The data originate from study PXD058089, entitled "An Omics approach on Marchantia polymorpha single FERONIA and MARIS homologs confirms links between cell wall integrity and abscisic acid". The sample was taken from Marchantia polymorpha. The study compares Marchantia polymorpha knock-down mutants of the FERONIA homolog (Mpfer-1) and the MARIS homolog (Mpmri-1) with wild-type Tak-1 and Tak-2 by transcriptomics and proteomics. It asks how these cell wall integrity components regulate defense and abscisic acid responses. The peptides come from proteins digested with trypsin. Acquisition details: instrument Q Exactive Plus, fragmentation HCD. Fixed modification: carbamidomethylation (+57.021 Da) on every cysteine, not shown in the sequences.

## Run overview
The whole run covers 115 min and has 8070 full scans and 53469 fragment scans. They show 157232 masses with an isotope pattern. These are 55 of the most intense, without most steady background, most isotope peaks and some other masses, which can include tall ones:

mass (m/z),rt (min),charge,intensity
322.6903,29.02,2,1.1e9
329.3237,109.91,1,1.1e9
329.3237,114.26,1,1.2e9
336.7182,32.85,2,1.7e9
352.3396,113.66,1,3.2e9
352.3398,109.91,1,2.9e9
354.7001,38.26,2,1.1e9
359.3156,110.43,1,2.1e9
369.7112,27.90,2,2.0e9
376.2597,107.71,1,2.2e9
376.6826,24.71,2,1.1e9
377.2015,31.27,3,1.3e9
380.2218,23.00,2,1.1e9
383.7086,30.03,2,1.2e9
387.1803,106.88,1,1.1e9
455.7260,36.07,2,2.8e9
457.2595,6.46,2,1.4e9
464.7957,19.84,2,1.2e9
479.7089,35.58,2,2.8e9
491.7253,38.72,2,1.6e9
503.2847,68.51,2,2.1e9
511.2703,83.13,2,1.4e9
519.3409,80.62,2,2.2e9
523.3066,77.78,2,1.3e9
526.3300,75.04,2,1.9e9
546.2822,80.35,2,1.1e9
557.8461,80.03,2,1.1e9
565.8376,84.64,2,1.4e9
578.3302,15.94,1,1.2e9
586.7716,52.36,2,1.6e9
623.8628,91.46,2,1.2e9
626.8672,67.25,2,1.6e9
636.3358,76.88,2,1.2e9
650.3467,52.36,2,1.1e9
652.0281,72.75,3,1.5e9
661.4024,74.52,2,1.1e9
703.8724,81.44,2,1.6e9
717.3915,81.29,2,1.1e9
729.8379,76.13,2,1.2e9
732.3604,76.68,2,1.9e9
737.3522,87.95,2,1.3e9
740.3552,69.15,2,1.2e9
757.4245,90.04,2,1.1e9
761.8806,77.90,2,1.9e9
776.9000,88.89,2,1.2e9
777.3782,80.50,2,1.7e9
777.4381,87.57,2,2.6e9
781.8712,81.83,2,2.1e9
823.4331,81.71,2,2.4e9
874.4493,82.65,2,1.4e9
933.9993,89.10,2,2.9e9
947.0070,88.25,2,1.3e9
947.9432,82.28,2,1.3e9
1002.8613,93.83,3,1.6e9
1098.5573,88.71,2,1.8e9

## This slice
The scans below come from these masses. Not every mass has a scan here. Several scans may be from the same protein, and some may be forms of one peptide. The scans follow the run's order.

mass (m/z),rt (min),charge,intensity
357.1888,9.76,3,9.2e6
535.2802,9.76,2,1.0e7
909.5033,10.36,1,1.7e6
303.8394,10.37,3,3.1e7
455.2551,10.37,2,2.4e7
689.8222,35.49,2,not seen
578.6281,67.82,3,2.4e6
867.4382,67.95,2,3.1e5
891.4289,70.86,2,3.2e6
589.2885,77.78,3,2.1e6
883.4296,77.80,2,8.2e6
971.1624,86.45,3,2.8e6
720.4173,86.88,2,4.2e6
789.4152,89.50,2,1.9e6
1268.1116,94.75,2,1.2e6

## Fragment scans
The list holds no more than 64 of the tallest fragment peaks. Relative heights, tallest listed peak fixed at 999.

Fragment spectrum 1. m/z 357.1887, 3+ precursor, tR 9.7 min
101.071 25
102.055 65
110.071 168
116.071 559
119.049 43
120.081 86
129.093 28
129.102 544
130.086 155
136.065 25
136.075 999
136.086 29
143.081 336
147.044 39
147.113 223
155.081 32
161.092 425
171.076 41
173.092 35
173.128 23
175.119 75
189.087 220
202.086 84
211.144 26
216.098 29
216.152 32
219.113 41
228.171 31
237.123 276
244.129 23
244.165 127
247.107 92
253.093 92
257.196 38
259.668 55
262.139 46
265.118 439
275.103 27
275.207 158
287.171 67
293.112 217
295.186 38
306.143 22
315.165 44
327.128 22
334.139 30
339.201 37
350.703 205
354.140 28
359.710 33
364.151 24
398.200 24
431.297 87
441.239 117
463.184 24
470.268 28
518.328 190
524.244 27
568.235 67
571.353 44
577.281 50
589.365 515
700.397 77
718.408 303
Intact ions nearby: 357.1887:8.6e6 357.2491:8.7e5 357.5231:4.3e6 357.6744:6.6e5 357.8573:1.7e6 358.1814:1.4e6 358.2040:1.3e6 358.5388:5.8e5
Likeliest peptide: STYEASGVKK
Conf.: almost certain
Protein: Aminopeptidase (MARPO_0015s0138, A0A2R6XGU4)
Peak annotations: [(102.055, "immonium E"), (129.102, "y1-H2O"), (130.086, "y1-NH3"), (136.075, "immonium Y"), (147.113, "y1"), (161.092, "a2"), (171.076, "b2-H2O"), (189.087, "b2"), (216.098, "internal-ASG"), (216.152, "y4 2+"), (228.171, "internal-VK"), (237.123, "internal-TY-CO"), (244.129, "internal-SGV"), (247.107, "internal-TY-H2O"), (257.196, "y2-H2O"), (259.668, "y5 2+"), (265.118, "internal-TY"), (275.103, "internal-YE-H2O"), (275.207, "y2"), (293.112, "internal-YE"), (295.186, "y6 2+"), (315.165, "internal-ASGV"), (334.139, "b3-H2O"), (350.703, "y7-H2O 2+"), (359.710, "y7 2+"), (364.151, "internal-YEA"), (431.297, "y4"), (441.239, "y8 2+"), (463.184, "b4-H2O"), (518.328, "y5"), (571.353, "y6-H2O"), (589.365, "y6"), (700.397, "y7-H2O"), (718.408, "y7")]

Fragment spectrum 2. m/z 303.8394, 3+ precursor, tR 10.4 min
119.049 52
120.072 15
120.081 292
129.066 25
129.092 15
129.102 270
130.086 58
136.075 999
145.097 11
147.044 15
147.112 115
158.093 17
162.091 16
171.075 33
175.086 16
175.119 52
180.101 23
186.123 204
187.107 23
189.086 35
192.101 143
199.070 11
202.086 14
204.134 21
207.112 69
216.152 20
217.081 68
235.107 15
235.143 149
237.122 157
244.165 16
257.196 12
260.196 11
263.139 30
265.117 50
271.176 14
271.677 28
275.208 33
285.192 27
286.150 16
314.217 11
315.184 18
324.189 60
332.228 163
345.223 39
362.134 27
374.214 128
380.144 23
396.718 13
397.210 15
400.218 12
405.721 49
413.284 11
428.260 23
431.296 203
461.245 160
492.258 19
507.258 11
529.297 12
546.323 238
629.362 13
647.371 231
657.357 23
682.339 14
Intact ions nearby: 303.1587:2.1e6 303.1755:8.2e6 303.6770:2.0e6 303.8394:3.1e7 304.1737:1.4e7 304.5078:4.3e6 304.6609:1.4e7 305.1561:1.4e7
Likeliest peptide: VYTDVGKK
Conf.: almost certain
Protein: Aminopeptidase (MARPO_0015s0138, A0A2R6XGU4)
Peak annotations: [(129.102, "y1-H2O"), (130.086, "y1-NH3"), (136.075, "immonium Y"), (147.112, "y1"), (186.123, "internal-GK"), (189.086, "internal-TD-CO"), (199.070, "internal-TD-H2O"), (216.152, "y4 2+"), (217.081, "internal-TD"), (235.143, "a2"), (237.122, "internal-YT-CO"), (257.196, "y2-H2O"), (263.139, "b2"), (265.117, "internal-YT"), (275.208, "y2"), (285.192, "internal-VGK"), (314.217, "y3-H2O"), (315.184, "y6-H2O 2+"), (324.189, "y6 2+"), (332.228, "y3"), (362.134, "internal-YTD-H2O"), (380.144, "internal-YTD"), (396.718, "y7-H2O 2+"), (397.210, "y7-NH3 2+"), (400.218, "internal-DVGK"), (405.721, "y7 2+"), (413.284, "y4-H2O"), (431.296, "y4"), (529.297, "y5-NH3"), (546.323, "y5"), (629.362, "y6-H2O"), (647.371, "y6")]

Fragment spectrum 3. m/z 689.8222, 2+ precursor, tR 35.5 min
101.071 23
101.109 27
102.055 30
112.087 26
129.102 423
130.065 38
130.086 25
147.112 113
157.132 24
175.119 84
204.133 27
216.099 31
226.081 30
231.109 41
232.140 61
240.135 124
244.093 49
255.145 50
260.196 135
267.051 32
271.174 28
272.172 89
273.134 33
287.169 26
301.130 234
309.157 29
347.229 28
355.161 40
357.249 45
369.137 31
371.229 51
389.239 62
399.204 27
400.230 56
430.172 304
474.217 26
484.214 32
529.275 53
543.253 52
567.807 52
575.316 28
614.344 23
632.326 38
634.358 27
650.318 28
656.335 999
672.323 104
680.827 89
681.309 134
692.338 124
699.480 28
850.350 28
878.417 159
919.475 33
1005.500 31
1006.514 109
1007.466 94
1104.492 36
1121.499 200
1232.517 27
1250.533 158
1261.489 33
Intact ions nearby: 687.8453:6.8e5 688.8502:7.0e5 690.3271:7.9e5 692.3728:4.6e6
Likeliest peptide: KENEWYEQPR
Conf.: almost certain
Protein: 4-(cytidine 5'-diphospho)-2-C-methyl-D-erythritol kinase (Mp_1g16290, A0AAF6AQS3)
Peak annotations: [(101.071, "immonium Q"), (101.109, "a1"), (102.055, "immonium E"), (112.087, "immonium R-NH3"), (175.119, "y1"), (240.135, "b2-H2O"), (255.145, "y2-NH3"), (272.172, "y2"), (355.161, "b3-NH3"), (400.230, "y3"), (430.172, "internal-NEW"), (529.275, "y4"), (680.827, "parent-H2O 2+"), (681.309, "parent-NH3 2+"), (692.338, "y5"), (878.417, "y6"), (1007.466, "y7"), (1121.499, "y8"), (1232.517, "y9-H2O"), (1250.533, "y9")]

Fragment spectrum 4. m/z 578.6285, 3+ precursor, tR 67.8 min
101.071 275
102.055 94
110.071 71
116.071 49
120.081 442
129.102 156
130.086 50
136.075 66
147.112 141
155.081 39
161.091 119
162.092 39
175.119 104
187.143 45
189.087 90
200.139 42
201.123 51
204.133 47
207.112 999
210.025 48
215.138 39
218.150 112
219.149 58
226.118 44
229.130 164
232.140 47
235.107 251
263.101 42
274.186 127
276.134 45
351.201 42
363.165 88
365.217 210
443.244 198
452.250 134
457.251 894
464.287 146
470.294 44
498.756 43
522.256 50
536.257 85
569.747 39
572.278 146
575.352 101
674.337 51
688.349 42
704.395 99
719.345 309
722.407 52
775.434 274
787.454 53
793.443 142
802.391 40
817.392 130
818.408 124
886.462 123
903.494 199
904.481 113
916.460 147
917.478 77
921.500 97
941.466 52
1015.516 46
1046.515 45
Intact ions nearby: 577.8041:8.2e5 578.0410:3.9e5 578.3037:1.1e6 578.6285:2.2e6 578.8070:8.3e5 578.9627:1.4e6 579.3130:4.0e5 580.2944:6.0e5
Likeliest peptide: TSEEKIEVVFDPQGR
Conf.: almost certain
Protein: 4-(cytidine 5'-diphospho)-2-C-methyl-D-erythritol kinase (Mp_1g16290, A0AAF6AQS3)
Peak annotations: [(101.071, "immonium Q"), (102.055, "immonium E"), (120.081, "immonium F"), (161.091, "a2"), (175.119, "y1"), (189.087, "b2"), (229.130, "y4 2+"), (232.140, "y2"), (457.251, "y4"), (470.294, "internal-KIEV"), (572.278, "y5"), (688.349, "b6"), (719.345, "y6"), (817.392, "b7"), (818.408, "y7"), (916.460, "b8"), (917.478, "y8"), (1046.515, "y9")]

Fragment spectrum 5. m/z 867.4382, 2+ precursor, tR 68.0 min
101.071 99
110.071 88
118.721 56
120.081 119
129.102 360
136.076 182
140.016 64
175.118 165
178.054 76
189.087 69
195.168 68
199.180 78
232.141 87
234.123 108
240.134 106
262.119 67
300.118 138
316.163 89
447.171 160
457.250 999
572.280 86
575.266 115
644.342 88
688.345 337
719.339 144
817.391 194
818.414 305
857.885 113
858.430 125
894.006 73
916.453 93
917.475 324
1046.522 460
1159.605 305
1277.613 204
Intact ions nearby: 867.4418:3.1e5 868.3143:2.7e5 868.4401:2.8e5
The same neutral mass as scan 4, in a different charge state and at about the same time. Recurring here: scan 4's y1, y2, y4, y5, y6, y7, y8 and y9.
Likeliest peptide: TSEEKIEVVFDPQGR
Conf.: almost certain
Protein: 4-(cytidine 5'-diphospho)-2-C-methyl-D-erythritol kinase (Mp_1g16290, A0AAF6AQS3)
Peak annotations: [(101.071, "immonium Q"), (120.081, "immonium F"), (175.118, "y1"), (189.087, "b2"), (232.141, "y2"), (300.118, "b3-H2O"), (447.171, "b4"), (457.250, "y4"), (572.280, "y5"), (575.266, "b5"), (688.345, "b6"), (719.339, "y6"), (817.391, "b7"), (818.414, "y7"), (858.430, "parent-H2O 2+"), (916.453, "b8"), (917.475, "y8"), (1046.522, "y9"), (1159.605, "y10"), (1277.613, "b11")]

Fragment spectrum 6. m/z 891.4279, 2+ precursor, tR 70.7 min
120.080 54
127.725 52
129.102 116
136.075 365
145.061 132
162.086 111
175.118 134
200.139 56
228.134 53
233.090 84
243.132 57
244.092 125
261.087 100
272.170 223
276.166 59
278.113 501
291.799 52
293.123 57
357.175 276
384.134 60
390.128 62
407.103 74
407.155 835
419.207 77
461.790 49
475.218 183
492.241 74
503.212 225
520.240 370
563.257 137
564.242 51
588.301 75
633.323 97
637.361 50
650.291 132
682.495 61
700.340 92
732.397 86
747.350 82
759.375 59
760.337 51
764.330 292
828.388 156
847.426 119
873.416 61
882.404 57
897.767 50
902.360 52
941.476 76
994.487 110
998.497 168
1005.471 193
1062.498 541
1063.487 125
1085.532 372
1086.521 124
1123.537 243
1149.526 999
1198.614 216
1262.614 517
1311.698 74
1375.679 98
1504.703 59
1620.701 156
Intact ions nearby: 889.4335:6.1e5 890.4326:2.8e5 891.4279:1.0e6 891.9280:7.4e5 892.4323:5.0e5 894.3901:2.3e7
Likeliest peptide: YNELLSGLQNSGSM(+15.99)PR
Conf.: almost certain
Protein: 4-(cytidine 5'-diphospho)-2-C-methyl-D-erythritol kinase (Mp_1g16290, A0AAF6AQS3)
Peak annotations: [(136.075, "immonium Y"), (145.061, "internal-SG"), (175.118, "y1"), (243.132, "internal-EL"), (244.092, "internal-NE"), (261.087, "b2-NH3"), (272.170, "y2"), (278.113, "b2"), (357.175, "internal-NEL"), (390.128, "b3-NH3"), (407.155, "b3"), (419.207, "y3"), (492.241, "a4"), (503.212, "b4-NH3"), (520.240, "b4"), (563.257, "y5"), (633.323, "b5"), (650.291, "y6"), (700.340, "y7-CH4SO"), (764.330, "y7"), (828.388, "y8-CH4SO"), (941.476, "y9-CH4SO"), (998.497, "y10-CH4SO"), (1005.471, "y9"), (1062.498, "y10"), (1085.532, "y11-CH4SO"), (1149.526, "y11"), (1198.614, "y12-CH4SO"), (1262.614, "y12"), (1311.698, "y13-CH4SO"), (1375.679, "y13")]

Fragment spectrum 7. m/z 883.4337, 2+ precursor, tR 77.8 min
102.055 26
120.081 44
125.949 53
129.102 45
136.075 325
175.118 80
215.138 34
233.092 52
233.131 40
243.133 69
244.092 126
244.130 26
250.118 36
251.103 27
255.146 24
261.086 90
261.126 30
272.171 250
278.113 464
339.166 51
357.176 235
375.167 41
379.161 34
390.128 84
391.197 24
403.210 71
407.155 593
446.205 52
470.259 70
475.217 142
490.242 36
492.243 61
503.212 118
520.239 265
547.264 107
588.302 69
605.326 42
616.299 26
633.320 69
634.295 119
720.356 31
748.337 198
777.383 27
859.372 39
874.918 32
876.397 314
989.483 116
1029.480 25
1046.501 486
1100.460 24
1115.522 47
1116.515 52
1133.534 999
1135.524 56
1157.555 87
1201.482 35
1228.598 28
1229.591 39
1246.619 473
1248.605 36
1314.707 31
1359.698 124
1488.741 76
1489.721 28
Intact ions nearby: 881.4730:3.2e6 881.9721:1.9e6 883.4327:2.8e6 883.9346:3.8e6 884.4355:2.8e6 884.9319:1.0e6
Against scan 6, this peptide measures about 15.99 Da lighter. The peaks in common include scan 6's b2, b3, b4, b5, y1 and y2. Shifted by that mass: that scan's y3 to 403.210, y5 to 547.264, y6 to 634.295, y7 to 748.337, y9 to 989.483.
Likeliest peptide: YNELLSGLQNSGSMPR
Conf.: almost certain
Protein: 4-(cytidine 5'-diphospho)-2-C-methyl-D-erythritol kinase (Mp_1g16290, A0AAF6AQS3)
Peak annotations: [(102.055, "immonium E"), (136.075, "immonium Y"), (175.118, "y1"), (215.138, "internal-EL-CO"), (243.133, "internal-EL"), (244.092, "internal-NE"), (250.118, "a2"), (255.146, "y2-NH3"), (261.086, "b2-NH3"), (272.171, "y2"), (278.113, "b2"), (339.166, "internal-NEL-H2O"), (357.176, "internal-NEL"), (379.161, "a3"), (390.128, "b3-NH3"), (403.210, "y3"), (407.155, "b3"), (470.259, "internal-NELL"), (490.242, "y4"), (492.243, "a4"), (503.212, "b4-NH3"), (520.239, "b4"), (547.264, "y5"), (605.326, "a5"), (616.299, "b5-NH3"), (633.320, "b5"), (634.295, "y6"), (720.356, "b6"), (748.337, "y7"), (777.383, "b7"), (859.372, "y8-NH3"), (874.918, "parent-NH3 2+"), (876.397, "y8"), (989.483, "y9"), (1029.480, "y10-NH3"), (1046.501, "y10"), (1116.515, "y11-NH3"), (1133.534, "y11"), (1228.598, "y12-H2O"), (1229.591, "y12-NH3"), (1246.619, "y12"), (1359.698, "y13"), (1488.741, "y14")]

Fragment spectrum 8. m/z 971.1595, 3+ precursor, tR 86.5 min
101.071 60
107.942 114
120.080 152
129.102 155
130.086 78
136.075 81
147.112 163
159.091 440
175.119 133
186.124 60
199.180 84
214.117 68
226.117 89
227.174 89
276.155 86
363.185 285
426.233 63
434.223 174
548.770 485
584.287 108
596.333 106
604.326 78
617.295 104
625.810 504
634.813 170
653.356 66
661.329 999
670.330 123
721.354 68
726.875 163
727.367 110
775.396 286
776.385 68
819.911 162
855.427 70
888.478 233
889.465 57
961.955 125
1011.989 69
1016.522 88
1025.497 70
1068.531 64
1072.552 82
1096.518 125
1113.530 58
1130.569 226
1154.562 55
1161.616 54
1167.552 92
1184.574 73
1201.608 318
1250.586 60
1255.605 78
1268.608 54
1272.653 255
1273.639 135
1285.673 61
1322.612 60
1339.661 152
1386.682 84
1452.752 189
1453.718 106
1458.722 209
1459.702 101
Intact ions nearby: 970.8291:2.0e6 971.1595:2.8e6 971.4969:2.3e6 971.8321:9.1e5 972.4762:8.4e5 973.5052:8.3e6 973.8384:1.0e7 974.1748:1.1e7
Likeliest peptide: VPTGAGLGGGSGNAATALWAANQLNGGLASEK at M+1
Conf.: more likely than not
Competing matches: PVTGAGLGGGSGNAATALWAANQLNGGLASEK at M+1 [less likely]
Protein: 4-(cytidine 5'-diphospho)-2-C-methyl-D-erythritol kinase (Mp_1g16290, A0AAF6AQS3), if the peptide is right
Peak annotations, assuming the first: [(101.071, "immonium Q"), (129.102, "y1-H2O"), (130.086, "y1-NH3"), (147.112, "y1"), (159.091, "immonium W"), (276.155, "y2"), (363.185, "y3"), (426.233, "b5"), (434.223, "y4"), (596.333, "b7"), (604.326, "y6"), (653.356, "b8"), (721.354, "y14-NH3 2+"), (775.396, "y8"), (888.478, "y9"), (1016.522, "y10"), (1025.497, "b13"), (1072.552, "y22 2+"), (1096.518, "b14"), (1130.569, "y11"), (1184.574, "y12-NH3"), (1201.608, "y12"), (1255.605, "y13-NH3"), (1268.608, "b16"), (1272.653, "y13"), (1322.612, "b17-NH3"), (1339.661, "b17"), (1452.752, "b18"), (1458.722, "y14")]

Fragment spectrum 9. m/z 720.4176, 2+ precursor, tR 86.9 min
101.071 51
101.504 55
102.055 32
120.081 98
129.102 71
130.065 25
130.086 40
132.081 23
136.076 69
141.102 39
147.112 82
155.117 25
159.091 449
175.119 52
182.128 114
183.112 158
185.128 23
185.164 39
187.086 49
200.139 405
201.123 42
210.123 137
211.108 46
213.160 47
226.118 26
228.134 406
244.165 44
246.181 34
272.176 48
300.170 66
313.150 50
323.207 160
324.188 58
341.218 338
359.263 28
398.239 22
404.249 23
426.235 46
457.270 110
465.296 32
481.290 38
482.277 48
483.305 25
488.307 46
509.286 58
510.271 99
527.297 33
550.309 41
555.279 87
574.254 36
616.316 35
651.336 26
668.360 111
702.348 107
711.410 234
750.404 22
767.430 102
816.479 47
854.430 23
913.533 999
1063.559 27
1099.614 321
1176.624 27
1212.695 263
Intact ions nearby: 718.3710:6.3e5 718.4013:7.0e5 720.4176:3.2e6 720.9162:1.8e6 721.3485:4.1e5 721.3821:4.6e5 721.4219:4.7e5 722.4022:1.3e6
Likeliest peptide: QVLWPTNIELVK
Conf.: almost certain
Protein: Aminopeptidase (MARPO_0015s0138, A0A2R6XGU4)
Peak annotations: [(101.071, "a1"), (102.055, "immonium E"), (129.102, "y1-H2O"), (130.086, "y1-NH3"), (147.112, "y1"), (159.091, "immonium W"), (185.164, "internal-VL-CO"), (200.139, "a2"), (210.123, "b2-H2O"), (211.108, "b2-NH3"), (213.160, "internal-VL"), (228.134, "b2"), (246.181, "y2"), (272.176, "internal-LW-CO"), (300.170, "internal-LW"), (313.150, "internal-PTN"), (323.207, "b3-H2O"), (324.188, "b3-NH3"), (341.218, "b3"), (359.263, "y3"), (426.235, "internal-PTNI"), (457.270, "y8 2+"), (488.307, "y4"), (509.286, "b4-H2O"), (510.271, "b4-NH3"), (527.297, "b4"), (550.309, "y9 2+"), (555.279, "internal-PTNIE"), (668.360, "internal-PTNIEL"), (711.410, "parent-H2O 2+"), (816.479, "y7"), (913.533, "y8"), (1063.559, "b9-H2O"), (1099.614, "y9"), (1212.695, "y10")]

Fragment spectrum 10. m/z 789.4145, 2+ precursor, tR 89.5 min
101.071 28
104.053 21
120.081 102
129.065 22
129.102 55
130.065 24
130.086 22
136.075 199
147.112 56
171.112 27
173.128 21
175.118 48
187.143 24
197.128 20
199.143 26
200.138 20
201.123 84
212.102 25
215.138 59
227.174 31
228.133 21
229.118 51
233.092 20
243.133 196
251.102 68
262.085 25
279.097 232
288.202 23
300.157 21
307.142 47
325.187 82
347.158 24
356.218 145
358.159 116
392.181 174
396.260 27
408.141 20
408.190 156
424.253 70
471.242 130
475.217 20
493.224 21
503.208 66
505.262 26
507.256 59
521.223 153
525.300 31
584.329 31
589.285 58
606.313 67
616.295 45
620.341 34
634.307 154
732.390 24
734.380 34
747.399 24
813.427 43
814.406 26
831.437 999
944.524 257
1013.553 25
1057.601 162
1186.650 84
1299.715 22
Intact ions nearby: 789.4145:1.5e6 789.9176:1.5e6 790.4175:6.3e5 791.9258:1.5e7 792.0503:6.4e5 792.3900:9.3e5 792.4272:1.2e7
Likeliest peptide: YDLELIPNLVTCK
Conf.: almost certain
Protein: Aminopeptidase (MARPO_0015s0138, A0A2R6XGU4)
Peak annotations: [(129.102, "y1-H2O"), (130.086, "y1-NH3"), (136.075, "immonium Y"), (147.112, "y1"), (173.128, "internal-VT-CO"), (200.138, "internal-NL-CO"), (201.123, "internal-VT"), (212.102, "internal-PN"), (215.138, "internal-LE-CO"), (227.174, "internal-LI"), (228.133, "internal-NL"), (229.118, "internal-DL"), (243.133, "internal-LE"), (251.102, "a2"), (262.085, "internal-TC"), (279.097, "b2"), (307.142, "y2"), (325.187, "internal-IPN"), (356.218, "internal-LEL"), (358.159, "internal-DLE"), (392.181, "b3"), (408.190, "y3"), (424.253, "internal-PNLV"), (471.242, "internal-DLEL"), (493.224, "a4"), (503.208, "b4-H2O"), (507.256, "y4"), (521.223, "b4"), (525.300, "internal-PNLVT"), (606.313, "a5"), (616.295, "b5-H2O"), (620.341, "y5"), (634.307, "b5"), (734.380, "y6"), (747.399, "b6"), (813.427, "y7-H2O"), (814.406, "y7-NH3"), (831.437, "y7"), (944.524, "y8"), (1057.601, "y9"), (1186.650, "y10"), (1299.715, "y11")]

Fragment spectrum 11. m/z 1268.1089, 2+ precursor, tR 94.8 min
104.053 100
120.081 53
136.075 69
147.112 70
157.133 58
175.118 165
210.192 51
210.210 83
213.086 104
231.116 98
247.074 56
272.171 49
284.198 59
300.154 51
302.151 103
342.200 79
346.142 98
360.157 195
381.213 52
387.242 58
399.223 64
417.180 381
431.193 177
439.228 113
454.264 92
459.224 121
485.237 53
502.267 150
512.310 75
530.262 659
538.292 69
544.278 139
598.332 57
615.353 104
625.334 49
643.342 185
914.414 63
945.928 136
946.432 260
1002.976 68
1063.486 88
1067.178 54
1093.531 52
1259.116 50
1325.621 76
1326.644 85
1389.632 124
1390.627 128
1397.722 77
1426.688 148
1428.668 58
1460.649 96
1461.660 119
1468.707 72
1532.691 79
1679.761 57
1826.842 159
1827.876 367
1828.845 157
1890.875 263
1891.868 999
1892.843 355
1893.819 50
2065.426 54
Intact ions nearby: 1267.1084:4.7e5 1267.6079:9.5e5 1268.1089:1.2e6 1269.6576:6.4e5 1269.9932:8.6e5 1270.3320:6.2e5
Likeliest peptide: LDMVAIPDFAAGAM(+15.99)EN(+0.98)YGLVTYR at M+1
Conf.: highly likely
Protein: Aminopeptidase (MARPO_0015s0138, A0A2R6XGU4)
Peak annotations: [(104.053, "immonium M"), (120.081, "immonium F"), (136.075, "immonium Y"), (175.118, "y1"), (213.086, "internal-PD"), (231.116, "internal-MV"), (247.074, "internal-DM"), (284.198, "internal-VAI"), (302.151, "internal-MVA"), (346.142, "internal-DMV"), (360.157, "b3"), (417.180, "internal-DMVA"), (431.193, "internal-PDFA"), (439.228, "y3"), (459.224, "b4"), (502.267, "a5"), (530.262, "b5"), (538.292, "y4"), (615.353, "a6"), (625.334, "b6-H2O"), (643.342, "b6"), (946.432, "y17 2+"), (1002.976, "y18 2+"), (1390.627, "y12"), (1461.660, "y13"), (1468.707, "y14-CH4SO"), (1532.691, "y14"), (1679.761, "y15"), (1891.868, "y17")]

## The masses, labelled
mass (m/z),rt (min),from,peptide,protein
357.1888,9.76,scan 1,STYEASGVKK,Aminopeptidase (A0A2R6XGU4)
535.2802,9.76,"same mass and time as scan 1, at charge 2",STYEASGVKK,Aminopeptidase (A0A2R6XGU4)
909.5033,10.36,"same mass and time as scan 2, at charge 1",VYTDVGKK,Aminopeptidase (A0A2R6XGU4)
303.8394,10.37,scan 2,VYTDVGKK,Aminopeptidase (A0A2R6XGU4)
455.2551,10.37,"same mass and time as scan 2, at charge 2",VYTDVGKK,Aminopeptidase (A0A2R6XGU4)
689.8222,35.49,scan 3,KENEWYEQPR,4-(cytidine 5'-diphospho)-2-C-methyl-D-erythritol kinase (A0AAF6AQS3)
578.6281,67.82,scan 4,TSEEKIEVVFDPQGR,4-(cytidine 5'-diphospho)-2-C-methyl-D-erythritol kinase (A0AAF6AQS3)
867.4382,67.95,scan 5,TSEEKIEVVFDPQGR,4-(cytidine 5'-diphospho)-2-C-methyl-D-erythritol kinase (A0AAF6AQS3)
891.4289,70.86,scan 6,YNELLSGLQNSGSM(+15.99)PR,4-(cytidine 5'-diphospho)-2-C-methyl-D-erythritol kinase (A0AAF6AQS3)
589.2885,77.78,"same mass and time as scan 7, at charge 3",YNELLSGLQNSGSMPR,4-(cytidine 5'-diphospho)-2-C-methyl-D-erythritol kinase (A0AAF6AQS3)
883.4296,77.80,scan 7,YNELLSGLQNSGSMPR,4-(cytidine 5'-diphospho)-2-C-methyl-D-erythritol kinase (A0AAF6AQS3)
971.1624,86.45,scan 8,VPTGAGLGGGSGNAATALWAANQLNGGLASEK at M+1 (uncertain),"4-(cytidine 5'-diphospho)-2-C-methyl-D-erythritol kinase (A0AAF6AQS3), if the peptide is right"
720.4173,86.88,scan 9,QVLWPTNIELVK,Aminopeptidase (A0A2R6XGU4)
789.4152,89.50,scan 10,YDLELIPNLVTCK,Aminopeptidase (A0A2R6XGU4)
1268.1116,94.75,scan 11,LDMVAIPDFAAGAM(+15.99)EN(+0.98)YGLVTYR at M+1,Aminopeptidase (A0A2R6XGU4)

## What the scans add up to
- Scans 1, 2, 9, 10 and 11: 5 peptides of Aminopeptidase (MARPO_0015s0138, A0A2R6XGU4). These scans cover residues 59-71, 112-123, 161-170, 263-270 and 300-322 of its 925 residues.
- Scans 3, 4, 5, 6 and 7: 3 peptides of 4-(cytidine 5'-diphospho)-2-C-methyl-D-erythritol kinase (Mp_1g16290, A0AAF6AQS3). These scans cover residues 82-112 and 399-408 of its 415 residues. Scan 8 may belong here too.